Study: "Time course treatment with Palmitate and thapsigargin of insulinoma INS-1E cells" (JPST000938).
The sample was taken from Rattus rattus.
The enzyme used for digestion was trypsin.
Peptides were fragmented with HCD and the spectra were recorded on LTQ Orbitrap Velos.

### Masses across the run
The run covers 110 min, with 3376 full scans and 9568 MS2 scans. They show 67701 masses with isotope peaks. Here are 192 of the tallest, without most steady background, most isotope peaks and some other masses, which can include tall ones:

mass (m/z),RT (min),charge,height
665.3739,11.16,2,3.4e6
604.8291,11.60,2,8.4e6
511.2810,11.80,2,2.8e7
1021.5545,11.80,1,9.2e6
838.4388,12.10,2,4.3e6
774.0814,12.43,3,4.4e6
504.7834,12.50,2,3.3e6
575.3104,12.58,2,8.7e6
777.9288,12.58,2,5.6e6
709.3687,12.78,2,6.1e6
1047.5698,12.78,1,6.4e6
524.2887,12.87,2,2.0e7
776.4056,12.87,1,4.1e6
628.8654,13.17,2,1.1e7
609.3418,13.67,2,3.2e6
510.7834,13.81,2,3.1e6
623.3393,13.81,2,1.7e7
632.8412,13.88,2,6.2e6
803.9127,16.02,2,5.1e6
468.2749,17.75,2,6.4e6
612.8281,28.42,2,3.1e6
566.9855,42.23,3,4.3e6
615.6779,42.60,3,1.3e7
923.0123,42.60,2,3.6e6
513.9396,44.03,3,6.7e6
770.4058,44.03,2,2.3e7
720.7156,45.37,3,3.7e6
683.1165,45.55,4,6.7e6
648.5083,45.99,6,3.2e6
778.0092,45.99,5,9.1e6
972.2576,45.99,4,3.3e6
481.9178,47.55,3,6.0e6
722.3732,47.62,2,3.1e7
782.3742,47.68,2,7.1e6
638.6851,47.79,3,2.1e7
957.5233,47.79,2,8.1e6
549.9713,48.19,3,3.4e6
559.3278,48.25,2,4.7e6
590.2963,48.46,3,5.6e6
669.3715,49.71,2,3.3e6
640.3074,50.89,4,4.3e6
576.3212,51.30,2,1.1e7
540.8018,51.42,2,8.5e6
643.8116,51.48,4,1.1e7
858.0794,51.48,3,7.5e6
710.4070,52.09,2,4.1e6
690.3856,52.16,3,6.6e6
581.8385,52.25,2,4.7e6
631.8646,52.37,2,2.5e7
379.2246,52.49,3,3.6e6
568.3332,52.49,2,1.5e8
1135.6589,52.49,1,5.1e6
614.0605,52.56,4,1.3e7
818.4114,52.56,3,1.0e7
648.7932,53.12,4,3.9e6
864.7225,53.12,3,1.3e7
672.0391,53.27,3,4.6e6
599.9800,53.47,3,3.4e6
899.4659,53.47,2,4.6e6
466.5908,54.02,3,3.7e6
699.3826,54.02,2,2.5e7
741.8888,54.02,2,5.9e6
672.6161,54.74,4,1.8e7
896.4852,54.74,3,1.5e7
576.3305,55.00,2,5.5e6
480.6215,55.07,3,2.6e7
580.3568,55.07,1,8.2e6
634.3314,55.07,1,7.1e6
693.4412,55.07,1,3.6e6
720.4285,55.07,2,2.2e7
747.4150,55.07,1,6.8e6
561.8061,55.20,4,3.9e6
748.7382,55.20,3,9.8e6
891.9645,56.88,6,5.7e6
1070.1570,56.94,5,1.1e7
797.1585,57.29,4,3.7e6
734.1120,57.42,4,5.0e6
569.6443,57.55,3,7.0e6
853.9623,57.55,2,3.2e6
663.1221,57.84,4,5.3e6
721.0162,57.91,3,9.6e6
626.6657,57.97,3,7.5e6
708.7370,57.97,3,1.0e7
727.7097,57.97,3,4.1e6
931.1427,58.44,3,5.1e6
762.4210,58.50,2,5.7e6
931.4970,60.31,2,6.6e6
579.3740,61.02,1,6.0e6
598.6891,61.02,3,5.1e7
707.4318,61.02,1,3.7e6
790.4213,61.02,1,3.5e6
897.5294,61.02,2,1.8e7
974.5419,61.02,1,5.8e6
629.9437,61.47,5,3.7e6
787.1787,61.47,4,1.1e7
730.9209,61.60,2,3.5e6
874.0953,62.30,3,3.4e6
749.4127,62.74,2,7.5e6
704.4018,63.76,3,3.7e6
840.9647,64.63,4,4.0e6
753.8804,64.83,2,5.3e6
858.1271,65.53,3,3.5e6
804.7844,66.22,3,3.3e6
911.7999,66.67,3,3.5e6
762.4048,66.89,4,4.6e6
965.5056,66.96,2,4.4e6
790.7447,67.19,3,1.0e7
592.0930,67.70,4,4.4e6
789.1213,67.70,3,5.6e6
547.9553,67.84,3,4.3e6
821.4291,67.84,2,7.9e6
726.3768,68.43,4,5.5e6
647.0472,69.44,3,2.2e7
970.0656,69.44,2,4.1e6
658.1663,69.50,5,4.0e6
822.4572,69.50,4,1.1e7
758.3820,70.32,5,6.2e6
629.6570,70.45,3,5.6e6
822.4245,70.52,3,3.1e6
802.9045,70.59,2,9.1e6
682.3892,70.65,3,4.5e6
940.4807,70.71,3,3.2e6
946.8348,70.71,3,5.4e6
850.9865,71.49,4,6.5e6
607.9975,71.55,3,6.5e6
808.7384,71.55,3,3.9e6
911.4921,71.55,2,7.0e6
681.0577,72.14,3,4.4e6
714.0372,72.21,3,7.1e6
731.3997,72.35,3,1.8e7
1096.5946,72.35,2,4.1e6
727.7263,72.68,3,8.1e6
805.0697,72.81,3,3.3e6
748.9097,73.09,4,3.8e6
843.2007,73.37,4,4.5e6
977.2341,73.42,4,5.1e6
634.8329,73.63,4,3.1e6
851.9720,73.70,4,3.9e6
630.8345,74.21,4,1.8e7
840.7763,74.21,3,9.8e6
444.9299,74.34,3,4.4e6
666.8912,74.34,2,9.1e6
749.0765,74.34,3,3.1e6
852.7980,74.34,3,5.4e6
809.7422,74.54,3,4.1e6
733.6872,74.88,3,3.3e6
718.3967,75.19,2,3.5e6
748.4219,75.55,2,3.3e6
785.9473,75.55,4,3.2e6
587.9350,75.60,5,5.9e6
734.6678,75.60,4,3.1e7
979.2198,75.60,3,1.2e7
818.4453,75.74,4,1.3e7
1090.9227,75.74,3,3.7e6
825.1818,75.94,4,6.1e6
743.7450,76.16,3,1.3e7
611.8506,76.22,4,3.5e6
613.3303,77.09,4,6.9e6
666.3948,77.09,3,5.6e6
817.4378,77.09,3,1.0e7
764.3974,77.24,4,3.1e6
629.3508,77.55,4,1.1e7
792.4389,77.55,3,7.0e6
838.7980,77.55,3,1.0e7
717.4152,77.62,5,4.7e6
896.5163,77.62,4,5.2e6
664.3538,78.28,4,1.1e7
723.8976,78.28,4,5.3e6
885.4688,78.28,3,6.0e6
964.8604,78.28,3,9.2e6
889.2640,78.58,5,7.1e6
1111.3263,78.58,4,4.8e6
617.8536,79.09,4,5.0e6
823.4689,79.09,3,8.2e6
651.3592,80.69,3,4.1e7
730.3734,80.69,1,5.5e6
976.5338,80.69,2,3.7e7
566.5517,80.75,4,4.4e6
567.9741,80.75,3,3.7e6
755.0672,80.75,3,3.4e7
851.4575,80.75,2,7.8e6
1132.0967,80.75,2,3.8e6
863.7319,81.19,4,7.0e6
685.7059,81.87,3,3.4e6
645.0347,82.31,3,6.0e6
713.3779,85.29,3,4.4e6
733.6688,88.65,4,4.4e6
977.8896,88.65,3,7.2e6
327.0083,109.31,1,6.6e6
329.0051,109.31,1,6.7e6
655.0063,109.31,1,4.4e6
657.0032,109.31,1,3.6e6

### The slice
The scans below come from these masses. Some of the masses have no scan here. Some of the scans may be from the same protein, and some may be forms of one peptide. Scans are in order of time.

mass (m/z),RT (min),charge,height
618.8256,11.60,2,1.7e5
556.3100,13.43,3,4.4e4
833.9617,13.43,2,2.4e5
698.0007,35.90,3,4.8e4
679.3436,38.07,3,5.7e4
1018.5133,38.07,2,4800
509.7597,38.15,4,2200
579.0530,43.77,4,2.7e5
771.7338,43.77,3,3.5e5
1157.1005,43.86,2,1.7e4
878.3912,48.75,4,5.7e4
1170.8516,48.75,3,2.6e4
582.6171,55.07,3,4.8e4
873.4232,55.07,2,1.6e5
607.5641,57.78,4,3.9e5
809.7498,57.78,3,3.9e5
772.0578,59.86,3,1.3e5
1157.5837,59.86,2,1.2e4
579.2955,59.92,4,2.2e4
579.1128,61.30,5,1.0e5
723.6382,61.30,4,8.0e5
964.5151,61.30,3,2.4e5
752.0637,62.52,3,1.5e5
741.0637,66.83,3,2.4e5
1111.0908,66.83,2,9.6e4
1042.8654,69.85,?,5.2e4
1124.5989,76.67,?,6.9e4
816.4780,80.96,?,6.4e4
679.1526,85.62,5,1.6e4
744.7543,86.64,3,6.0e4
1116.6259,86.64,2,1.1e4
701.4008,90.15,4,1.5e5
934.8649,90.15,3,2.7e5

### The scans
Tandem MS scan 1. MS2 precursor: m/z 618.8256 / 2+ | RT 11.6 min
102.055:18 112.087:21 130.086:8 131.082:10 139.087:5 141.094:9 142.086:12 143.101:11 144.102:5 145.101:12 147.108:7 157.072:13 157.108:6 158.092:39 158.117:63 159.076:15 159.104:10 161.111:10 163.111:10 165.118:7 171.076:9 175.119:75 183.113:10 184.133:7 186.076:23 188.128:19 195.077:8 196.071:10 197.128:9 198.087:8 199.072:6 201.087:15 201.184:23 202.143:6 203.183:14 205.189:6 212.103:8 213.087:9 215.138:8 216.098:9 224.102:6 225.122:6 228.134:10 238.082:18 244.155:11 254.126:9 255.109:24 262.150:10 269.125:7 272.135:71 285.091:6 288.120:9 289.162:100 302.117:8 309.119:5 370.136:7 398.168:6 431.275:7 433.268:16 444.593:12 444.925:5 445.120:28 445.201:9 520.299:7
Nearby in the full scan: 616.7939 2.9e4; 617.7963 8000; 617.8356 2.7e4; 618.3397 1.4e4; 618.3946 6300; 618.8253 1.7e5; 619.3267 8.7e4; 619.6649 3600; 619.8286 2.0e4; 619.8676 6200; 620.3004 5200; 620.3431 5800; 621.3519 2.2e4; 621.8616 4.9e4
Proposed peptides:
1) [iTRAQ8plex]-QSAELDNR (confident, 99%)
Fragment ions:
102.055 18 imm E
112.087 21 imm R-NH3
130.086 8 ?
131.082 10 ?
139.087 5 ?
141.094 9 ?
142.086 12 ?
143.101 11 ?
144.102 5 ?
145.101 12 ?
147.108 7 ?
157.072 13 ?
157.108 6 y1-H2O
158.092 39 y1-NH3
158.117 63 ?
159.076 15 ?
159.104 10 ?
161.111 10 ?
163.111 10 ?
165.118 7 ?
171.076 9 ?
175.119 75 y1
183.113 10 ?
184.133 7 ?
186.076 23 ?
188.128 19 ?
195.077 8 ?
196.071 10 ?
197.128 9 ?
198.087 8 ?
199.072 6 ?
201.087 15 ?
201.184 23 ?
202.143 6 ?
203.183 14 ?
205.189 6 ?
212.103 8 ?
213.087 9 ?
215.138 8 ?
216.098 9 ?
224.102 6 ?
225.122 6 ?
228.134 10 ?
238.082 18 ?
244.155 11 ?
254.126 9 ?
255.109 24 ?
262.150 10 ?
269.125 7 ?
272.135 71 y2-NH3
285.091 6 ?
288.120 9 internal SAE
289.162 100 y2
302.117 8 ?
309.119 5 ?
370.136 7 ?
398.168 6 ?
431.275 7 ?
433.268 16 b1
444.593 12 ?
444.925 5 ?
445.120 28 ?
445.201 9 ?
520.299 7 b2

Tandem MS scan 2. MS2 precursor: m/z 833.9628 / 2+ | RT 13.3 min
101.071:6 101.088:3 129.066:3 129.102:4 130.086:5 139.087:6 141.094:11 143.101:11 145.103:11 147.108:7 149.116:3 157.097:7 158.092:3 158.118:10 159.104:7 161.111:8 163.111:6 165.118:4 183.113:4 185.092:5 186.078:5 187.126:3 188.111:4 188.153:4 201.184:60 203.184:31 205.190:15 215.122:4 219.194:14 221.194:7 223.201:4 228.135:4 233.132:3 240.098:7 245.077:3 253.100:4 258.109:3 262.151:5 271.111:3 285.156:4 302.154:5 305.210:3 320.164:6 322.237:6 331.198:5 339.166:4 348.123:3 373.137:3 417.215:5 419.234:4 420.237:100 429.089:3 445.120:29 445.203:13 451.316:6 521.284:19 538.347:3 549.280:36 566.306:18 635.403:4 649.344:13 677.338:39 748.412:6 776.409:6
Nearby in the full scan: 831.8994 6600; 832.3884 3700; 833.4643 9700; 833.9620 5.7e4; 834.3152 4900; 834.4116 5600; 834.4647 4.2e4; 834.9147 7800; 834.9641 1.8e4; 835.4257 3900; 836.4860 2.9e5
Proposed peptides:
1) [iTRAQ8plex]-DEQVQGAPSK[iTRAQ8plex] (confident, 99%)
Fragment ions:
101.071 6 imm Q
101.088 3 ?
129.066 3 ?
129.102 4 ?
130.086 5 ?
139.087 6 ?
141.094 11 ?
143.101 11 ?
145.103 11 ?
147.108 7 ?
149.116 3 ?
157.097 7 ?
158.092 3 ?
158.118 10 ?
159.104 7 ?
161.111 8 ?
163.111 6 ?
165.118 4 ?
183.113 4 ?
185.092 5 ?
186.078 5 ?
187.126 3 ?
188.111 4 ?
188.153 4 ?
201.184 60 ?
203.184 31 ?
205.190 15 ?
215.122 4 ?
219.194 14 ?
221.194 7 ?
223.201 4 ?
228.135 4 ?
233.132 3 ?
240.098 7 ?
245.077 3 ?
253.100 4 ?
258.109 3 ?
262.151 5 ?
271.111 3 ?
285.156 4 internal VQG
302.154 5 ?
305.210 3 intact tag
320.164 6 ?
322.237 6 ?
331.198 5 ?
339.166 4 ?
348.123 3 ?
373.137 3 ?
417.215 5 ?
419.234 4 ?
420.237 100 b1
429.089 3 ?
445.120 29 ?
445.203 13 ?
451.316 6 y1
521.284 19 a2
538.347 3 y2
549.280 36 b2
566.306 18 ?
635.403 4 y3
649.344 13 a3
677.338 39 b3
748.412 6 a4
776.409 6 b4

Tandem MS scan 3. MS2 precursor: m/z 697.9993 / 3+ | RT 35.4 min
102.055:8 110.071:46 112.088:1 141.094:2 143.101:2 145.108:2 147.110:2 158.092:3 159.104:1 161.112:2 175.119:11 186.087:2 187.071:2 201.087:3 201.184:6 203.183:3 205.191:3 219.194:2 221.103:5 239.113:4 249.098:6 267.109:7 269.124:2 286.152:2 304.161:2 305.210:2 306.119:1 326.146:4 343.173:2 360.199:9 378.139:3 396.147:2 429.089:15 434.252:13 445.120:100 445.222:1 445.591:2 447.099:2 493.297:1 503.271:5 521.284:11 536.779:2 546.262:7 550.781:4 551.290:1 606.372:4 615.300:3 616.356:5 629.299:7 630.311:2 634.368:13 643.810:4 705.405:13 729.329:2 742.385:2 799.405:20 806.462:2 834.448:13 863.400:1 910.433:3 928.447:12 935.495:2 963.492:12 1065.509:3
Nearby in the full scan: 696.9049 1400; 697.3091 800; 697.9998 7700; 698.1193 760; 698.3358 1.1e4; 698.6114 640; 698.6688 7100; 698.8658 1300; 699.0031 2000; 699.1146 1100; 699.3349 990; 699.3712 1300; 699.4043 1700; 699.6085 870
Proposed peptides:
1) [iTRAQ8plex]-ESLAEEHEGLM[Oxidation]GEGQR (confident, 99%)
Fragment ions:
102.055 8 imm E
110.071 46 imm H
112.088 1 imm R-NH3
141.094 2 ?
143.101 2 ?
145.108 2 ?
147.110 2 ?
158.092 3 y1-NH3
159.104 1 ?
161.112 2 ?
175.119 11 y1
186.087 2 internal GQ
187.071 2 internal EG
201.087 3 internal AE
201.184 6 ?
203.183 3 ?
205.191 3 ?
219.194 2 ?
221.103 5 ?
239.113 4 internal EH-CO
249.098 6 internal EH-H2O
267.109 7 internal EH
269.124 2 ?
286.152 2 y2-NH3
304.161 2 ?
305.210 2 intact tag
306.119 1 ?
326.146 4 ?
343.173 2 y3-NH3
360.199 9 y3
378.139 3 internal EEH-H2O
396.147 2 internal EEH
429.089 15 ?
434.252 13 b1
445.120 100 ?
445.222 1 ?
445.591 2 ?
447.099 2 ?
493.297 1 a2
503.271 5 b2-H2O
521.284 11 b2
536.779 2 ?
546.262 7 y5
550.781 4 b7++
551.290 1 b7++ 13C
606.372 4 a3
615.300 3 b8++
616.356 5 b3-H2O
629.299 7 y6-CH4SO
630.311 2 y6-CH4SO 13C
634.368 13 b3
643.810 4 b9++
705.405 13 b4
729.329 2 ?
742.385 2 y7-CH4SO
799.405 20 y8-CH4SO
806.462 2 a5
834.448 13 b5
863.400 1 y8
910.433 3 ?
928.447 12 y9-CH4SO
935.495 2 a6
963.492 12 b6
1065.509 3 y10-CH4SO

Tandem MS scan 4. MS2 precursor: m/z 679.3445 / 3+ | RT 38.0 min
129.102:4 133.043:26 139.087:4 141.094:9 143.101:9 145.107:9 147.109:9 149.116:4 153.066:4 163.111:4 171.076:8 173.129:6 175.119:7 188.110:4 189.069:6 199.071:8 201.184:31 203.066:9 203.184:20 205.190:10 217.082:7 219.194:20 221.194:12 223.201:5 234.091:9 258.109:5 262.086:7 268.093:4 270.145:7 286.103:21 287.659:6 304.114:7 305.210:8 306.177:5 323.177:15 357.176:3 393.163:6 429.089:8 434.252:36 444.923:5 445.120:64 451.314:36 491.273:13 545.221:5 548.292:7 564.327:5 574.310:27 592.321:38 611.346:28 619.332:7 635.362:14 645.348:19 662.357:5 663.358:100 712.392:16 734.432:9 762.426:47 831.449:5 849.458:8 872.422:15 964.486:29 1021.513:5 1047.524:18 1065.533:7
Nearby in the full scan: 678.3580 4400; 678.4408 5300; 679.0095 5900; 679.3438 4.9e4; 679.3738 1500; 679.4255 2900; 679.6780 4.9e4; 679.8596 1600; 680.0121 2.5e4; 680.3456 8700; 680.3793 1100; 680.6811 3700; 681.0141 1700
Proposed peptides:
1) [iTRAQ8plex]-EGTAVSDTVC[Carbamidomethyl]TC[Carbamidomethyl]K[iTRAQ8plex] (confident, 99%)
Fragment ions:
129.102 4 ?
133.043 26 imm C(cam)
139.087 4 ?
141.094 9 ?
143.101 9 ?
145.107 9 ?
147.109 9 ?
149.116 4 ?
153.066 4 ?
163.111 4 ?
171.076 8 ?
173.129 6 ?
175.119 7 ?
188.110 4 ?
189.069 6 ?
199.071 8 internal DT-H2O
201.184 31 ?
203.066 9 internal SD
203.184 20 ?
205.190 10 ?
217.082 7 internal DT
219.194 20 ?
221.194 12 ?
223.201 5 ?
234.091 9 internal C[Carbamidomethyl]T-CO
258.109 5 ?
262.086 7 internal C[Carbamidomethyl]T
268.093 4 ?
270.145 7 ?
286.103 21 internal SDT-H2O
287.659 6 ?
304.114 7 internal SDT
305.210 8 intact tag
306.177 5 y2++
323.177 15 ?
357.176 3 ?
393.163 6 ?
429.089 8 ?
434.252 36 b1
444.923 5 ?
445.120 64 ?
451.314 36 y1
491.273 13 b2
545.221 5 ?
548.292 7 ?
564.327 5 a3
574.310 27 b3-H2O
592.321 38 b3
611.346 28 y2
619.332 7 ?
635.362 14 a4
645.348 19 b4-H2O
662.357 5 ?
663.358 100 b4
712.392 16 y3
734.432 9 a5
762.426 47 b5
831.449 5 b6-H2O
849.458 8 b6
872.422 15 y4
964.486 29 b7
1021.513 5 ?
1047.524 18 b8-H2O
1065.533 7 b8

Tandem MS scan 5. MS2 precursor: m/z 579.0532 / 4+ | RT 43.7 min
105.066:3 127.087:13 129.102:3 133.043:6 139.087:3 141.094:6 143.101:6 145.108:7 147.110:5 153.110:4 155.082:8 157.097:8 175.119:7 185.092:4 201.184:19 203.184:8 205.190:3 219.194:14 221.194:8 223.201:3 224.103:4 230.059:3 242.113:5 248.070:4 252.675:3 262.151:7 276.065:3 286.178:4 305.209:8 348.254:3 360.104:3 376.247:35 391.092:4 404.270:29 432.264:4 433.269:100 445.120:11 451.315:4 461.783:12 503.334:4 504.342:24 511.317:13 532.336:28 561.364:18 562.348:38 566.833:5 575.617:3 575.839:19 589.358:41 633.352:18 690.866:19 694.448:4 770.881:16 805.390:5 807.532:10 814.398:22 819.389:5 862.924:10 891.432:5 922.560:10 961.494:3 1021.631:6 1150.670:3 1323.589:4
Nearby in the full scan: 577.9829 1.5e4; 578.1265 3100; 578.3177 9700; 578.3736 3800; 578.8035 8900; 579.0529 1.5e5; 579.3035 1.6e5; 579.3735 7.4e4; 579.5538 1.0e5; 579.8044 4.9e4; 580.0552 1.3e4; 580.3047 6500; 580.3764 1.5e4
Proposed peptides:
1) [iTRAQ8plex]-AGVGPSC[Carbamidomethyl]DDEVDLK[iTRAQ8plex]SR (confident, 99%)
Fragment ions:
105.066 3 ?
127.087 13 internal GP-CO
129.102 3 internal GV-CO
133.043 6 imm C(cam)
139.087 3 ?
141.094 6 ?
143.101 6 ?
145.108 7 ?
147.110 5 ?
153.110 4 ?
155.082 8 internal GP
157.097 8 internal GV
175.119 7 y1
185.092 4 internal PS
201.184 19 ?
203.184 8 ?
205.190 3 ?
219.194 14 ?
221.194 8 ?
223.201 3 ?
224.103 4 internal GPS-H2O
230.059 3 internal SC[Carbamidomethyl]-H2O
242.113 5 internal GPS
248.070 4 internal SC[Carbamidomethyl]
252.675 3 ?
262.151 7 y2
276.065 3 internal C[Carbamidomethyl]D
286.178 4 ?
305.209 8 intact tag
348.254 3 a1
360.104 3 internal DDE
376.247 35 b1
391.092 4 internal C[Carbamidomethyl]DD
404.270 29 y4++
432.264 4 ?
433.269 100 b2
445.120 11 ?
451.315 4 ?
461.783 12 y5++
503.334 4 ?
504.342 24 a3
511.317 13 y6++
532.336 28 b3
561.364 18 a4
562.348 38 ?
566.833 5 y7-H2O++
575.617 3 y12+++
575.839 19 y7++
589.358 41 b4
633.352 18 y8++
690.866 19 y9++
694.448 4 y3
770.881 16 y10++
805.390 5 y11-H2O++
807.532 10 y4
814.398 22 y11++
819.389 5 ?
862.924 10 y12++
891.432 5 y13++
922.560 10 y5
961.494 3 ?
1021.631 6 y6
1150.670 3 y7
1323.589 4 ?

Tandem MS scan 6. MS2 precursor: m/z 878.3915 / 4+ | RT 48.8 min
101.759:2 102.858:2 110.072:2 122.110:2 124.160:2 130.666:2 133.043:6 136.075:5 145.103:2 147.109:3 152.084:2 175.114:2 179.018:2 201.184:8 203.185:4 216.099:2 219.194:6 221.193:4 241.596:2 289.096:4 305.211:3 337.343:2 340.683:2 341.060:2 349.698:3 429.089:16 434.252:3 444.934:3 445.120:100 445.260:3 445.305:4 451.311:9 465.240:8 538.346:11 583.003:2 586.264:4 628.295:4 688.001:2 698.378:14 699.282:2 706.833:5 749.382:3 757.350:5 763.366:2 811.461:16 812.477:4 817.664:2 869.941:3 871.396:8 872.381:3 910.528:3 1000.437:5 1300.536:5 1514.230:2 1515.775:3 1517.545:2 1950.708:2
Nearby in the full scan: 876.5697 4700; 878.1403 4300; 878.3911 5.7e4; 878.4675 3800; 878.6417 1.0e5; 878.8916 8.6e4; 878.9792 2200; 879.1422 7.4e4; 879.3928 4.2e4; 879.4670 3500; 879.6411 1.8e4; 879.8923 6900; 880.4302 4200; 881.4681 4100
Proposed peptides:
1) [iTRAQ8plex]-C[Carbamidomethyl]YENENGEC[Carbamidomethyl]QC[Carbamidomethyl]TSYGTQNTVIC[Carbamidomethyl]SK[iTRAQ8plex] (probable, 90%)
Fragment ions:
101.759 2 ?
102.858 2 ?
110.072 2 ?
122.110 2 ?
124.160 2 ?
130.666 2 ?
133.043 6 imm C(cam)
136.075 5 imm Y
145.103 2 ?
147.109 3 ?
152.084 2 ?
175.114 2 ?
179.018 2 ?
201.184 8 ?
203.185 4 ?
216.099 2 ?
219.194 6 ?
221.193 4 ?
241.596 2 ?
289.096 4 ?
305.211 3 intact tag
337.343 2 ?
340.683 2 y3-H2O++
341.060 2 ?
349.698 3 y3++
429.089 16 ?
434.252 3 ?
444.934 3 ?
445.120 100 ?
445.260 3 ?
445.305 4 ?
451.311 9 y1
465.240 8 b1
538.346 11 y2
583.003 2 ?
586.264 4 ?
628.295 4 b2
688.001 2 ?
698.378 14 y3
699.282 2 ?
706.833 5 ?
749.382 3 ?
757.350 5 b3
763.366 2 ?
811.461 16 y4
812.477 4 y4 13C
817.664 2 ?
869.941 3 ?
871.396 8 b4
872.381 3 ?
910.528 3 y5
1000.437 5 b5
1300.536 5 b8
1514.230 2 ?
1515.775 3 ?
1517.545 2 ?
1950.708 2 ?

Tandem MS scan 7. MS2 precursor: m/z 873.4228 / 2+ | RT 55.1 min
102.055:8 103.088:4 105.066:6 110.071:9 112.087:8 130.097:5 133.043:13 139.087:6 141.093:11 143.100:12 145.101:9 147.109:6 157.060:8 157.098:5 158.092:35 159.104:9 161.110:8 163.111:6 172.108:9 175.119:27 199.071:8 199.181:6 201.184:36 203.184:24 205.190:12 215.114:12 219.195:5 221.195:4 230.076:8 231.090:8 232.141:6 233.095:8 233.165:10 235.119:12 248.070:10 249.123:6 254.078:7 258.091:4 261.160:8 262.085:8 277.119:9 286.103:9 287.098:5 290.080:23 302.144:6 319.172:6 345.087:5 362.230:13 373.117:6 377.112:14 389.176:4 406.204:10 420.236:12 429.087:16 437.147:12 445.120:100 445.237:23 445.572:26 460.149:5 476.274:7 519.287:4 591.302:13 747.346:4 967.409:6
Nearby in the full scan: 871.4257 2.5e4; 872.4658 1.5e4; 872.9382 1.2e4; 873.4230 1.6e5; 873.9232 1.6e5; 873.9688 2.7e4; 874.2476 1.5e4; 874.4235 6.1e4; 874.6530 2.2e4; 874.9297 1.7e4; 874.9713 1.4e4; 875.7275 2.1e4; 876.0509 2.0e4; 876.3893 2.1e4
Proposed peptides:
1) [iTRAQ8plex]-GNDSC[Carbamidomethyl]EFLLSSGR (confident, 99%)
Fragment ions:
102.055 8 imm E
103.088 4 ?
105.066 6 ?
110.071 9 ?
112.087 8 imm R-NH3
130.097 5 ?
133.043 13 imm C(cam)
139.087 6 ?
141.093 11 ?
143.100 12 ?
145.101 9 ?
147.109 6 ?
157.060 8 ?
157.098 5 ?
158.092 35 y1-NH3
159.104 9 ?
161.110 8 ?
163.111 6 ?
172.108 9 ?
175.119 27 y1
199.071 8 ?
199.181 6 ?
201.184 36 ?
203.184 24 ?
205.190 12 ?
215.114 12 y2-NH3
219.195 5 ?
221.195 4 ?
230.076 8 ?
231.090 8 ?
232.141 6 y2
233.095 8 ?
233.165 10 ?
235.119 12 ?
248.070 10 ?
249.123 6 ?
254.078 7 ?
258.091 4 ?
261.160 8 ?
262.085 8 ?
277.119 9 ?
286.103 9 ?
287.098 5 ?
290.080 23 ?
302.144 6 y3-NH3
319.172 6 y3
345.087 5 ?
362.230 13 b1
373.117 6 ?
377.112 14 internal SC[Carbamidomethyl]E
389.176 4 y4-NH3
406.204 10 y4
420.236 12 ?
429.087 16 ?
437.147 12 internal C[Carbamidomethyl]EF
445.120 100 ?
445.237 23 ?
445.572 26 ?
460.149 5 ?
476.274 7 b2
519.287 4 y5
591.302 13 b3
747.346 4 ?
967.409 6 b6

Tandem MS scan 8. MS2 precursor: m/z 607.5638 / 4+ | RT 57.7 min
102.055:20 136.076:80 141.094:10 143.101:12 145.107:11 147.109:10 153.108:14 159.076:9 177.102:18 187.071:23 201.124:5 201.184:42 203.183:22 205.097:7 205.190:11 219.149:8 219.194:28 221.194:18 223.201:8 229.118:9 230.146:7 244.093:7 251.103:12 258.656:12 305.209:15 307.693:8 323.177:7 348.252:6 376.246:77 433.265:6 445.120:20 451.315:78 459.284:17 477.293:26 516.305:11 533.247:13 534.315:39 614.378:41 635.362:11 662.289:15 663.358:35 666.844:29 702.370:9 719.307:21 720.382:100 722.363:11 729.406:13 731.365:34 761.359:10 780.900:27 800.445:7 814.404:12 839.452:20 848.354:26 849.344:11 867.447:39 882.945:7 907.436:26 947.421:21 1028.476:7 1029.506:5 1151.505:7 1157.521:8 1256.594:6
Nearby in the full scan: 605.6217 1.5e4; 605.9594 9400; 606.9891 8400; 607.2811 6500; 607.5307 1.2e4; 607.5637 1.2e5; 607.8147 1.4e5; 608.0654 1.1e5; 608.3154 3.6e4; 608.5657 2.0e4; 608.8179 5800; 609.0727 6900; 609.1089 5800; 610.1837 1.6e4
Proposed peptides:
1) [iTRAQ8plex]-ATGEGFVEFRNDADYK[iTRAQ8plex] (confident, 99%)
Fragment ions:
102.055 20 imm E
136.076 80 imm Y
141.094 10 ?
143.101 12 ?
145.107 11 ?
147.109 10 ?
153.108 14 ?
159.076 9 internal TG
177.102 18 internal GF-CO
187.071 23 internal GE
201.124 5 internal VE-CO
201.184 42 ?
203.183 22 ?
205.097 7 internal GF
205.190 11 ?
219.149 8 ?
219.194 28 ?
221.194 18 ?
223.201 8 ?
229.118 9 internal VE
230.146 7 ?
244.093 7 internal GEG
251.103 12 ?
258.656 12 ?
305.209 15 intact tag
307.693 8 y2++
323.177 7 ?
348.252 6 a1
376.246 77 b1
433.265 6 ?
445.120 20 ?
451.315 78 y1
459.284 17 b2-H2O
477.293 26 b2
516.305 11 b3-H2O
533.247 13 internal FRND
534.315 39 b3
614.378 41 y2
635.362 11 a4
662.289 15 ?
663.358 35 b4
666.844 29 y8++
702.370 9 b5-H2O
719.307 21 ?
720.382 100 b5
722.363 11 y9-H2O++
729.406 13 y3
731.365 34 y9++
761.359 10 ?
780.900 27 y10++
800.445 7 y4
814.404 12 b12++
839.452 20 a6
848.354 26 ?
849.344 11 ?
867.447 39 b6
882.945 7 y12++
907.436 26 b14++
947.421 21 ?
1028.476 7 ?
1029.506 5 y6
1151.505 7 ?
1157.521 8 ?
1256.594 6 ?

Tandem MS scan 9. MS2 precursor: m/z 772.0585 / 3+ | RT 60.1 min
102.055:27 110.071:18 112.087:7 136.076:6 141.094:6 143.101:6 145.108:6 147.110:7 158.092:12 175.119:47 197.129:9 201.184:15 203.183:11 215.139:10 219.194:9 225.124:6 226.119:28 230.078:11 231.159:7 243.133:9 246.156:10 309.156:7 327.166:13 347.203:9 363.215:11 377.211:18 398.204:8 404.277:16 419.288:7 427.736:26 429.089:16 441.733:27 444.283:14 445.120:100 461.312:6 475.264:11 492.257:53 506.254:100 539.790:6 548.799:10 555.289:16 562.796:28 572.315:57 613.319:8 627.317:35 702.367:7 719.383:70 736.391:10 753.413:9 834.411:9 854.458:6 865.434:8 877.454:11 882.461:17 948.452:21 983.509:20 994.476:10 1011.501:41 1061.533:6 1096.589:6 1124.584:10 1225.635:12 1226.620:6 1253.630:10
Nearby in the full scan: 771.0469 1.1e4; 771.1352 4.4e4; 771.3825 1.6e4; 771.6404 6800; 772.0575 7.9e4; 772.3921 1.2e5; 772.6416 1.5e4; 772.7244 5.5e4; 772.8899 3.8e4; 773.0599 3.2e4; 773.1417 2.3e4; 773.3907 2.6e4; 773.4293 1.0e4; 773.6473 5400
Proposed peptides:
1) [iTRAQ8plex]-RYEEELEINDFPQTAR (confident, 99%)
Fragment ions:
102.055 27 imm E
110.071 18 ?
112.087 7 imm R-NH3
136.076 6 imm Y
141.094 6 ?
143.101 6 ?
145.108 6 ?
147.110 7 ?
158.092 12 y1-NH3
175.119 47 y1
197.129 9 ?
201.184 15 ?
203.183 11 ?
215.139 10 internal EL-CO
219.194 9 ?
225.124 6 internal EL-H2O
226.119 28 internal PQ
230.078 11 internal ND
231.159 7 b1++
243.133 9 internal EL
246.156 10 y2
309.156 7 internal PQT-H2O
327.166 13 internal PQT
347.203 9 y3
363.215 11 ?
377.211 18 b3++
398.204 8 internal PQTA
404.277 16 ?
419.288 7 ?
427.736 26 ?
429.089 16 ?
441.733 27 b4++
444.283 14 ?
445.120 100 ?
461.312 6 b1
475.264 11 y4
492.257 53 ?
506.254 100 b5++
539.790 6 ?
548.799 10 ?
555.289 16 y5-NH3
562.796 28 b6++
572.315 57 y5
613.319 8 ?
627.317 35 b7++
702.367 7 ?
719.383 70 y6
736.391 10 b3-NH3
753.413 9 b3
834.411 9 y7
854.458 6 a4
865.434 8 b4-NH3
877.454 11 ?
882.461 17 b4
948.452 21 y8
983.509 20 a5
994.476 10 b5-NH3
1011.501 41 b5
1061.533 6 y9
1096.589 6 a6
1124.584 10 b6
1225.635 12 a7
1226.620 6 a7 13C
1253.630 10 b7

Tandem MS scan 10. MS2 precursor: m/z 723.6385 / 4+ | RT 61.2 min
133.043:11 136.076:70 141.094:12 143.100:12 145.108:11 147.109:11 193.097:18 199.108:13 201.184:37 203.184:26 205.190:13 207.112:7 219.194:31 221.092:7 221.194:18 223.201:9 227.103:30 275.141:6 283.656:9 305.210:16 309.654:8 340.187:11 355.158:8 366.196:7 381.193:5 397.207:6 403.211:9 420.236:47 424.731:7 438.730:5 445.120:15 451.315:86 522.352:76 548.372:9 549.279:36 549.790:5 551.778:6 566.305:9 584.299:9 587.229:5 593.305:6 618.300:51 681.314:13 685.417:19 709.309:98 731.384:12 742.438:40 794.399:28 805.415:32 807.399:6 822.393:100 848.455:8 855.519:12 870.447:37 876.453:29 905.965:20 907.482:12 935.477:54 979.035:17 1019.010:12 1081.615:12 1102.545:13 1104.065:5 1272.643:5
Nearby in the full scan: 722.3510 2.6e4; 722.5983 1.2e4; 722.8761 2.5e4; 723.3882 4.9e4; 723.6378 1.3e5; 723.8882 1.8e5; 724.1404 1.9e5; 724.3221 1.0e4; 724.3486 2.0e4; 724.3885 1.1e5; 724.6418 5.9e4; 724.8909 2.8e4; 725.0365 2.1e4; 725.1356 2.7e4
Proposed peptides:
1) [iTRAQ8plex]-DEC[Carbamidomethyl]LLPC[Carbamidomethyl]K[iTRAQ8plex]DAPELGYAK[iTRAQ8plex] (confident, 99%)
Fragment ions:
133.043 11 imm C(cam)
136.076 70 imm Y
141.094 12 ?
143.100 12 ?
145.108 11 ?
147.109 11 ?
193.097 18 internal GY-CO
199.108 13 internal PE-CO
201.184 37 ?
203.184 26 ?
205.190 13 ?
207.112 7 ?
219.194 31 ?
221.092 7 internal GY
221.194 18 ?
223.201 9 ?
227.103 30 internal PE
275.141 6 ?
283.656 9 ?
305.210 16 intact tag
309.654 8 ?
340.187 11 internal PEL
355.158 8 ?
366.196 7 ?
381.193 5 ?
397.207 6 internal PELG
403.211 9 ?
420.236 47 b1
424.731 7 ?
438.730 5 ?
445.120 15 ?
451.315 86 y1
522.352 76 y2
548.372 9 ?
549.279 36 b2
549.790 5 ?
551.778 6 ?
566.305 9 ?
584.299 9 ?
587.229 5 ?
593.305 6 ?
618.300 51 ?
681.314 13 a3
685.417 19 y3
709.309 98 b3
731.384 12 ?
742.438 40 y4
794.399 28 a4
805.415 32 internal PC[Carbamidomethyl]K[iTRAQ8plex]D
807.399 6 ?
822.393 100 b4
848.455 8 ?
855.519 12 y5
870.447 37 b9++
876.453 29 internal PC[Carbamidomethyl]K[iTRAQ8plex]DA
905.965 20 b10++
907.482 12 a5
935.477 54 b5
979.035 17 y12++
1019.010 12 b12++
1081.615 12 y7
1102.545 13 ?
1104.065 5 b14++
1272.643 5 ?

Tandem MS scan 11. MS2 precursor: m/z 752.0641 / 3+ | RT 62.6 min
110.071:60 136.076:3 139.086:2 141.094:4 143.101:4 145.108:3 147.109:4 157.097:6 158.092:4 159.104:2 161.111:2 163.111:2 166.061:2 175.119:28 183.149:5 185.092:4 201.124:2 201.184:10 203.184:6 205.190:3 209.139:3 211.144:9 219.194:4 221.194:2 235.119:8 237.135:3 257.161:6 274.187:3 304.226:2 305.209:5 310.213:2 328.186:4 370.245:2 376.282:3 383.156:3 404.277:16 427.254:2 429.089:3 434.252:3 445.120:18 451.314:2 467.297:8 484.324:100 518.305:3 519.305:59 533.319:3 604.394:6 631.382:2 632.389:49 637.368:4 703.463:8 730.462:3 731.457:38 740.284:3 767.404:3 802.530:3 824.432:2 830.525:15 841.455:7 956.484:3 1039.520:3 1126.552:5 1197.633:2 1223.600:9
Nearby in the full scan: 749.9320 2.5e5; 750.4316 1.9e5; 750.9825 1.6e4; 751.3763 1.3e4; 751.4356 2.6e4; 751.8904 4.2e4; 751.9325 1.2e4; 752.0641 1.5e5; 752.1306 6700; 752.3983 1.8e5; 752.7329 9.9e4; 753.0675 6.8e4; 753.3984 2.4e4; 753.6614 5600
Proposed peptides:
1) [iTRAQ8plex]-VDLVVHPSM[Oxidation]DQNDPLVR (confident, 99%)
Fragment ions:
110.071 60 imm H
136.076 3 ?
139.086 2 ?
141.094 4 ?
143.101 4 ?
145.108 3 ?
147.109 4 ?
157.097 6 internal PS-CO
158.092 4 y1-NH3
159.104 2 ?
161.111 2 ?
163.111 2 ?
166.061 2 ?
175.119 28 y1
183.149 5 internal PL-CO
185.092 4 internal PS
201.124 2 ?
201.184 10 ?
203.184 6 ?
205.190 3 ?
209.139 3 internal VH-CO
211.144 9 internal PL
219.194 4 ?
221.194 2 ?
235.119 8 internal HP
237.135 3 internal VH
257.161 6 y2-NH3
274.187 3 y2
304.226 2 ?
305.209 5 intact tag
310.213 2 internal PLV
328.186 4 internal DLV
370.245 2 y3-NH3
376.282 3 a1
383.156 3 ?
404.277 16 b1
427.254 2 internal DLVV
429.089 3 ?
434.252 3 ?
445.120 18 ?
451.314 2 ?
467.297 8 y4-NH3
484.324 100 y4
518.305 3 ?
519.305 59 b2
533.319 3 ?
604.394 6 a3
631.382 2 ?
632.389 49 b3
637.368 4 ?
703.463 8 a4
730.462 3 ?
731.457 38 b4
740.284 3 ?
767.404 3 ?
802.530 3 a5
824.432 2 y7-NH3
830.525 15 b5
841.455 7 y7
956.484 3 y8
1039.520 3 y9-CH4SO
1126.552 5 y10-CH4SO
1197.633 2 ?
1223.600 9 y11-CH4SO

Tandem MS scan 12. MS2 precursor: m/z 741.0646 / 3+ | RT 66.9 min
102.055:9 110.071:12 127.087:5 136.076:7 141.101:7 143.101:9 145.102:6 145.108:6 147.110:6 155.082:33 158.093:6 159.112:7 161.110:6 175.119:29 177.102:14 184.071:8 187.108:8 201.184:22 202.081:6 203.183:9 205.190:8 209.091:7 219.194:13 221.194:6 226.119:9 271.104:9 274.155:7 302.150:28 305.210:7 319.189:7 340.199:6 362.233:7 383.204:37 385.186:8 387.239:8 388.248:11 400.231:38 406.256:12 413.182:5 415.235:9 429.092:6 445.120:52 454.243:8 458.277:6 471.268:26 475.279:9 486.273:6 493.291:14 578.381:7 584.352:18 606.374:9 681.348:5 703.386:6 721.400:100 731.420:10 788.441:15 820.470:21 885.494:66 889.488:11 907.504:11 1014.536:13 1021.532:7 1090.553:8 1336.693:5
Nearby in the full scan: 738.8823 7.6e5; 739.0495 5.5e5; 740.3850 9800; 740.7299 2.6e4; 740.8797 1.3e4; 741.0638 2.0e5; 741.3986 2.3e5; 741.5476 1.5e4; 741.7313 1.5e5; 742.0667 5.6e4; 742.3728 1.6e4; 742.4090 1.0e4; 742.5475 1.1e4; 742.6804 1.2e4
Proposed peptides:
1) [iTRAQ8plex]-TSLDVSNSVEPGFLAPGAR (confident, 99%)
Fragment ions:
102.055 9 imm E
110.071 12 ?
127.087 5 internal PG-CO
136.076 7 ?
141.101 7 ?
143.101 9 ?
145.102 6 ?
145.108 6 ?
147.110 6 ?
155.082 33 internal PG
158.093 6 y1-NH3
159.112 7 internal VS-CO
161.110 6 ?
175.119 29 y1
177.102 14 ?
184.071 8 internal SN-H2O
187.108 8 internal VS
201.184 22 ?
202.081 6 internal SN
203.183 9 ?
205.190 8 ?
209.091 7 ?
219.194 13 ?
221.194 6 ?
226.119 9 internal APG
271.104 9 ?
274.155 7 ?
302.150 28 internal PGF
305.210 7 intact tag
319.189 7 ?
340.199 6 ?
362.233 7 ?
383.204 37 y4-NH3
385.186 8 ?
387.239 8 ?
388.248 11 ?
400.231 38 y4
406.256 12 b1
413.182 5 ?
415.235 9 internal PGFL
429.092 6 ?
445.120 52 ?
454.243 8 y5-NH3
458.277 6 ?
471.268 26 y5
475.279 9 b2-H2O
486.273 6 internal PGFLA
493.291 14 b2
578.381 7 a3
584.352 18 y6
606.374 9 b3
681.348 5 ?
703.386 6 b4-H2O
721.400 100 b4
731.420 10 y7
788.441 15 y8
820.470 21 b5
885.494 66 y9
889.488 11 b6-H2O
907.504 11 b6
1014.536 13 y10
1021.532 7 ?
1090.553 8 ?
1336.693 5 b10

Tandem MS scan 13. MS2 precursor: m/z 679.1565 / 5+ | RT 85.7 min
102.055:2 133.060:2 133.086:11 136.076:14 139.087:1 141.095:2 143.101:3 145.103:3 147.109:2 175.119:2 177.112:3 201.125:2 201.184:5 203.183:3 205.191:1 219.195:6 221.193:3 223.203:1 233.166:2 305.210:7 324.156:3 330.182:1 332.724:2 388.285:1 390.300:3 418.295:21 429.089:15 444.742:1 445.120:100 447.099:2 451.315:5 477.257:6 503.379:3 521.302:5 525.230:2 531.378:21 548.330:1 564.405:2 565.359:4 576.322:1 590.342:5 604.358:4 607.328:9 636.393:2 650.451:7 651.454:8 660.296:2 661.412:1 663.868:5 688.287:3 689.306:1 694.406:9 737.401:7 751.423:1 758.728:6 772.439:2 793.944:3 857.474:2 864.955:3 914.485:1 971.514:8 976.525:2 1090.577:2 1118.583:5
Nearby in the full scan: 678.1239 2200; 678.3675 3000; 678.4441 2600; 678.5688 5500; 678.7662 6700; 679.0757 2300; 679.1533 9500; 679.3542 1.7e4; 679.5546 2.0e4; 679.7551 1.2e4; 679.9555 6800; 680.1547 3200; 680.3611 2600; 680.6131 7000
Proposed peptides:
1) [iTRAQ8plex]-LFEYGGFPPESNYLFLGDYVDRGK[iTRAQ8plex] (confident, 99%)
Fragment ions:
102.055 2 imm E
133.060 2 ?
133.086 11 ?
136.076 14 imm Y
139.087 1 ?
141.095 2 ?
143.101 3 ?
145.103 3 ?
147.109 2 ?
175.119 2 ?
177.112 3 ?
201.125 2 ?
201.184 5 ?
203.183 3 ?
205.191 1 ?
219.195 6 ?
221.193 3 ?
223.203 1 ?
233.166 2 ?
305.210 7 intact tag
324.156 3 internal PPE
330.182 1 ?
332.724 2 y3++
388.285 1 ?
390.300 3 a1
418.295 21 b1
429.089 15 ?
444.742 1 ?
445.120 100 ?
447.099 2 ?
451.315 5 y1
477.257 6 ?
503.379 3 ?
521.302 5 y6++
525.230 2 internal PPESN
531.378 21 ?
548.330 1 ?
564.405 2 ?
565.359 4 b2
576.322 1 ?
590.342 5 ?
604.358 4 ?
607.328 9 y8++
636.393 2 ?
650.451 7 ?
651.454 8 ?
660.296 2 ?
661.412 1 ?
663.868 5 y9++
688.287 3 internal PPESNY
689.306 1 ?
694.406 9 b3
737.401 7 y10++
751.423 1 ?
758.728 6 y17+++
772.439 2 ?
793.944 3 y11++
857.474 2 b4
864.955 3 ?
914.485 1 b5
971.514 8 b6
976.525 2 ?
1090.577 2 a7
1118.583 5 b7

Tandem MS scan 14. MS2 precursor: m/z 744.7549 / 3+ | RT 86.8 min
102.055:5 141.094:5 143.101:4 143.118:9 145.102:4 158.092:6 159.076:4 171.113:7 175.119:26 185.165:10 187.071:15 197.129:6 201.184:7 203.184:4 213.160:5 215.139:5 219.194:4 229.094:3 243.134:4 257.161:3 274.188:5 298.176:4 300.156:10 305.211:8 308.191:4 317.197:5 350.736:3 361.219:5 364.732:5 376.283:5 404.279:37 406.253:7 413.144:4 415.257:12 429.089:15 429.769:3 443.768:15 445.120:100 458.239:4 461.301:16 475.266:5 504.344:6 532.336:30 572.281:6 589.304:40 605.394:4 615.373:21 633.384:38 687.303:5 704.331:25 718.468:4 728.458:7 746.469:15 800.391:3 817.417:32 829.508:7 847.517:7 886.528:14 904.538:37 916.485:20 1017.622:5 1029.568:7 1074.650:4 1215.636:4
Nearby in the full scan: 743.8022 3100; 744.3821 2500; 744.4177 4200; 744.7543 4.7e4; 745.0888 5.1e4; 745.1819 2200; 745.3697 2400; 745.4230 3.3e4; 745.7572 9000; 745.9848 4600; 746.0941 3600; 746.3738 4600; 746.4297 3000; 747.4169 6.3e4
Proposed peptides:
1) [iTRAQ8plex]-VGATLTGIGELVLDNNSVR (confident, 99%)
Fragment ions:
102.055 5 imm E
141.094 5 ?
143.101 4 ?
143.118 9 internal GI-CO
145.102 4 ?
158.092 6 y1-NH3
159.076 4 internal TG
171.113 7 internal GI
175.119 26 y1
185.165 10 internal LV-CO
187.071 15 internal GE
197.129 6 internal TL-H2O
201.184 7 ?
203.184 4 ?
213.160 5 internal LV
215.139 5 internal TL
219.194 4 ?
229.094 3 internal NN
243.134 4 internal EL
257.161 3 y2-NH3
274.188 5 y2
298.176 4 ?
300.156 10 internal IGE
305.211 8 intact tag
308.191 4 ?
317.197 5 ?
350.736 3 ?
361.219 5 y3
364.732 5 ?
376.283 5 a1
404.279 37 b1
406.253 7 ?
413.144 4 ?
415.257 12 ?
429.089 15 ?
429.769 3 ?
443.768 15 ?
445.120 100 ?
458.239 4 y4-NH3
461.301 16 b2
475.266 5 y4
504.344 6 a3
532.336 30 b3
572.281 6 y5-NH3
589.304 40 y5
605.394 4 a4
615.373 21 b4-H2O
633.384 38 b4
687.303 5 y6-NH3
704.331 25 y6
718.468 4 a5
728.458 7 b5-H2O
746.469 15 b5
800.391 3 y7-NH3
817.417 32 y7
829.508 7 b6-H2O
847.517 7 b6
886.528 14 b7-H2O
904.538 37 b7
916.485 20 y8
1017.622 5 b8
1029.568 7 y9
1074.650 4 b9
1215.636 4 y11

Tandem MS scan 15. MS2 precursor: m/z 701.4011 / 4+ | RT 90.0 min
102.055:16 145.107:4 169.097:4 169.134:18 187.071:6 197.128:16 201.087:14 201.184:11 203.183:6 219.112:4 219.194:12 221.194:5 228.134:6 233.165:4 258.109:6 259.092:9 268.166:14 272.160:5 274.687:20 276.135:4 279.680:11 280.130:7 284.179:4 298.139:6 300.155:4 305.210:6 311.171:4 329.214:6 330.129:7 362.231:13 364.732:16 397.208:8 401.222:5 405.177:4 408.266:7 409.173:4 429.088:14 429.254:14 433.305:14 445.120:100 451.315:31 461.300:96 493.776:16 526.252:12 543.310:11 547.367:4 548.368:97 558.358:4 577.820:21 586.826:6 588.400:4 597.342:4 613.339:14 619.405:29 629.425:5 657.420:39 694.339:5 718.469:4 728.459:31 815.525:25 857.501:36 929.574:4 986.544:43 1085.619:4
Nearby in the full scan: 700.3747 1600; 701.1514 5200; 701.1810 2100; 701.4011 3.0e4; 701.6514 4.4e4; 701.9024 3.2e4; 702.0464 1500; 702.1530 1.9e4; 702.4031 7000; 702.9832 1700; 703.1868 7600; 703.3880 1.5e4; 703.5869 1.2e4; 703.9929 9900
Proposed peptides:
1) [iTRAQ8plex]-GVPVAEEVSALFAGELNPVAPK[iTRAQ8plex] (confident, 99%)
Fragment ions:
102.055 16 imm E
145.107 4 ?
169.097 4 internal AP
169.134 18 internal VP-CO
187.071 6 internal GE
197.128 16 internal VP
201.087 14 internal AE
201.184 11 ?
203.183 6 ?
219.112 4 internal FA
219.194 12 ?
221.194 5 ?
228.134 6 internal LN
233.165 4 ?
258.109 6 internal AGE
259.092 9 internal EE
268.166 14 internal PVA
272.160 5 internal SAL
274.687 20 y2++
276.135 4 internal FAG
279.680 11 ?
280.130 7 ?
284.179 4 ?
298.139 6 ?
300.155 4 internal VAE
305.210 6 intact tag
311.171 4 internal NPV
329.214 6 ?
330.129 7 internal AEE
362.231 13 b1
364.732 16 ?
397.208 8 internal PVAE
401.222 5 ?
405.177 4 internal FAGE
408.266 7 y5++
409.173 4 ?
429.088 14 ?
429.254 14 ?
433.305 14 a2
445.120 100 ?
451.315 31 y1
461.300 96 b2
493.776 16 ?
526.252 12 internal PVAEE
543.310 11 ?
547.367 4 ?
548.368 97 y2
558.358 4 b3
577.820 21 ?
586.826 6 ?
588.400 4 ?
597.342 4 ?
613.339 14 ?
619.405 29 y3
629.425 5 a4
657.420 39 b4
694.339 5 ?
718.469 4 y4
728.459 31 b5
815.525 25 y5
857.501 36 b6
929.574 4 y6
986.544 43 b7
1085.619 4 b8

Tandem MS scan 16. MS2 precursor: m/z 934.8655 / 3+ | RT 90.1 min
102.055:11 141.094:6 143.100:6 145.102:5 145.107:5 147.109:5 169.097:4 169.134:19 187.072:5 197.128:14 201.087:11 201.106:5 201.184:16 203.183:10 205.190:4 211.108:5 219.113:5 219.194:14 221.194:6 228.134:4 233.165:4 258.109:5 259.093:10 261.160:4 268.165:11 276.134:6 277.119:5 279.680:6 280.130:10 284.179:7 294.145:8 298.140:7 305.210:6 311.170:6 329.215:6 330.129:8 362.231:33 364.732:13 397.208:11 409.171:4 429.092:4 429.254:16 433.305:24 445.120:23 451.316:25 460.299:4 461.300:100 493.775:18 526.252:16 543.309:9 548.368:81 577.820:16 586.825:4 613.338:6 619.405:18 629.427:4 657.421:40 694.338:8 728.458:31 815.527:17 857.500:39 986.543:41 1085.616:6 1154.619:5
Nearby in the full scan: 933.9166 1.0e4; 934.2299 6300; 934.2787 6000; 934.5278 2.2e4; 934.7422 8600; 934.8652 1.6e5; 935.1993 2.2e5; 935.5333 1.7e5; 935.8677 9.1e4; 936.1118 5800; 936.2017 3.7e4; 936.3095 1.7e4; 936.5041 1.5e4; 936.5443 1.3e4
The same neutral mass as scan 15, at another charge and at about the same time. Recurring here: that scan's b5, b6, b7, b8, y1, y2, y3 and y5.
Proposed peptides:
1) [iTRAQ8plex]-GVPVAEEVSALFAGELNPVAPK[iTRAQ8plex] (confident, 99%)
Fragment ions:
102.055 11 imm E
141.094 6 ?
143.100 6 ?
145.102 5 ?
145.107 5 ?
147.109 5 ?
169.097 4 internal AP
169.134 19 internal VP-CO
187.072 5 internal GE
197.128 14 internal VP
201.087 11 internal AE
201.106 5 ?
201.184 16 ?
203.183 10 ?
205.190 4 ?
211.108 5 ?
219.113 5 internal FA
219.194 14 ?
221.194 6 ?
228.134 4 internal LN
233.165 4 internal LF-CO
258.109 5 internal AGE
259.093 10 internal EE
261.160 4 internal LF
268.165 11 internal PVA
276.134 6 internal FAG
277.119 5 ?
279.680 6 ?
280.130 10 ?
284.179 7 ?
294.145 8 ?
298.140 7 ?
305.210 6 intact tag
311.170 6 internal NPV
329.215 6 ?
330.129 8 internal AEE
362.231 33 b1
364.732 13 ?
397.208 11 internal PVAE
409.171 4 ?
429.092 4 ?
429.254 16 ?
433.305 24 a2
445.120 23 ?
451.316 25 y1
460.299 4 ?
461.300 100 b2
493.775 18 ?
526.252 16 internal PVAEE
543.309 9 ?
548.368 81 y2
577.820 16 ?
586.825 4 ?
613.338 6 ?
619.405 18 y3
629.427 4 a4
657.421 40 b4
694.338 8 ?
728.458 31 b5
815.527 17 y5
857.500 39 b6
986.543 41 b7
1085.616 6 b8
1154.619 5 ?

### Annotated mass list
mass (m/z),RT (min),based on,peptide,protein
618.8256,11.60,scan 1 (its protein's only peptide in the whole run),[iTRAQ8plex]-QSAELDNR,Rufy3 (rests on one peptide)
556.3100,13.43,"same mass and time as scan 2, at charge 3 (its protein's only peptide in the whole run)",[iTRAQ8plex]-DEQVQGAPSK[iTRAQ8plex],Pcsk1 (rests on one peptide)
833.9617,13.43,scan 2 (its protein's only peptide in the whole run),[iTRAQ8plex]-DEQVQGAPSK[iTRAQ8plex],Pcsk1 (rests on one peptide)
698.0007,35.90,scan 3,[iTRAQ8plex]-ESLAEEHEGLM[Oxidation]GEGQR,Cpsf1
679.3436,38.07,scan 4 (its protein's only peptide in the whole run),[iTRAQ8plex]-EGTAVSDTVC[Carbamidomethyl]TC[Carbamidomethyl]K[iTRAQ8plex],Cd40 (rests on one peptide)
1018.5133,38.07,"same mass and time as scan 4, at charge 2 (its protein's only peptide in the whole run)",[iTRAQ8plex]-EGTAVSDTVC[Carbamidomethyl]TC[Carbamidomethyl]K[iTRAQ8plex],Cd40 (rests on one peptide)
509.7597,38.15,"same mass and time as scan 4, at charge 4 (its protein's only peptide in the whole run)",[iTRAQ8plex]-EGTAVSDTVC[Carbamidomethyl]TC[Carbamidomethyl]K[iTRAQ8plex],Cd40 (rests on one peptide)
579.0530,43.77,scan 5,[iTRAQ8plex]-AGVGPSC[Carbamidomethyl]DDEVDLK[iTRAQ8plex]SR,Fto
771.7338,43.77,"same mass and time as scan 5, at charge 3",[iTRAQ8plex]-AGVGPSC[Carbamidomethyl]DDEVDLK[iTRAQ8plex]SR,Fto
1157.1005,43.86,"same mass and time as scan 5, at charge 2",[iTRAQ8plex]-AGVGPSC[Carbamidomethyl]DDEVDLK[iTRAQ8plex]SR,Fto
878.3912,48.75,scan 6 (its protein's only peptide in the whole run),[iTRAQ8plex]-C[Carbamidomethyl]YENENGEC[Carbamidomethyl]QC[Carbamidomethyl]TSYGTQNTVIC[Carbamidomethyl]SK[iTRAQ8plex],Epcam (rests on one peptide)
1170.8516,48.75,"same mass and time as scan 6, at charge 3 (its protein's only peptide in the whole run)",[iTRAQ8plex]-C[Carbamidomethyl]YENENGEC[Carbamidomethyl]QC[Carbamidomethyl]TSYGTQNTVIC[Carbamidomethyl]SK[iTRAQ8plex],Epcam (rests on one peptide)
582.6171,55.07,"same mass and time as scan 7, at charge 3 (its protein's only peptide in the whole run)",[iTRAQ8plex]-GNDSC[Carbamidomethyl]EFLLSSGR,Casd1 (rests on one peptide)
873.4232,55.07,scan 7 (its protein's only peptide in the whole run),[iTRAQ8plex]-GNDSC[Carbamidomethyl]EFLLSSGR,Casd1 (rests on one peptide)
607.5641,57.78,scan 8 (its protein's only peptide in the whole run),[iTRAQ8plex]-ATGEGFVEFRNDADYK[iTRAQ8plex],Rbm12 (rests on one peptide)
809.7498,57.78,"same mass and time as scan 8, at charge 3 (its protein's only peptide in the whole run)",[iTRAQ8plex]-ATGEGFVEFRNDADYK[iTRAQ8plex],Rbm12 (rests on one peptide)
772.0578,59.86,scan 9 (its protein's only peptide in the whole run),[iTRAQ8plex]-RYEEELEINDFPQTAR,Ddx46 (rests on one peptide)
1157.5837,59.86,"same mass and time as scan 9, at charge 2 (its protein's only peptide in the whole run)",[iTRAQ8plex]-RYEEELEINDFPQTAR,Ddx46 (rests on one peptide)
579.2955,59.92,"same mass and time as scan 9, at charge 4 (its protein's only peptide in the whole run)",[iTRAQ8plex]-RYEEELEINDFPQTAR,Ddx46 (rests on one peptide)
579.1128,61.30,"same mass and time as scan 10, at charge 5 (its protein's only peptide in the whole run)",[iTRAQ8plex]-DEC[Carbamidomethyl]LLPC[Carbamidomethyl]K[iTRAQ8plex]DAPELGYAK[iTRAQ8plex],Nploc4 (rests on one peptide)
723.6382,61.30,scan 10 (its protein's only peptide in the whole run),[iTRAQ8plex]-DEC[Carbamidomethyl]LLPC[Carbamidomethyl]K[iTRAQ8plex]DAPELGYAK[iTRAQ8plex],Nploc4 (rests on one peptide)
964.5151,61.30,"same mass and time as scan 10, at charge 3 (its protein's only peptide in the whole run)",[iTRAQ8plex]-DEC[Carbamidomethyl]LLPC[Carbamidomethyl]K[iTRAQ8plex]DAPELGYAK[iTRAQ8plex],Nploc4 (rests on one peptide)
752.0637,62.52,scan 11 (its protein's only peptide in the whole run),[iTRAQ8plex]-VDLVVHPSM[Oxidation]DQNDPLVR,Gtf3c1 (rests on one peptide)
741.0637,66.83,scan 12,[iTRAQ8plex]-TSLDVSNSVEPGFLAPGAR,Nav1
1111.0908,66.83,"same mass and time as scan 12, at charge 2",[iTRAQ8plex]-TSLDVSNSVEPGFLAPGAR,Nav1
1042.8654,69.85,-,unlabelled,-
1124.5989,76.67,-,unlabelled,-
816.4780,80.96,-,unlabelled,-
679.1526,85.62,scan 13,[iTRAQ8plex]-LFEYGGFPPESNYLFLGDYVDRGK[iTRAQ8plex],Ppp1ca (or a close relative)
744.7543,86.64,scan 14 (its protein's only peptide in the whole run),[iTRAQ8plex]-VGATLTGIGELVLDNNSVR,Mul1 (rests on one peptide)
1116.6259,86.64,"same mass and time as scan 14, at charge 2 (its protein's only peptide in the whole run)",[iTRAQ8plex]-VGATLTGIGELVLDNNSVR,Mul1 (rests on one peptide)
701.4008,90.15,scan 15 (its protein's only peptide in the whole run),[iTRAQ8plex]-GVPVAEEVSALFAGELNPVAPK[iTRAQ8plex],Ap3d1 (rests on one peptide)
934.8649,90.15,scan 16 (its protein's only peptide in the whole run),[iTRAQ8plex]-GVPVAEEVSALFAGELNPVAPK[iTRAQ8plex],Ap3d1 (rests on one peptide)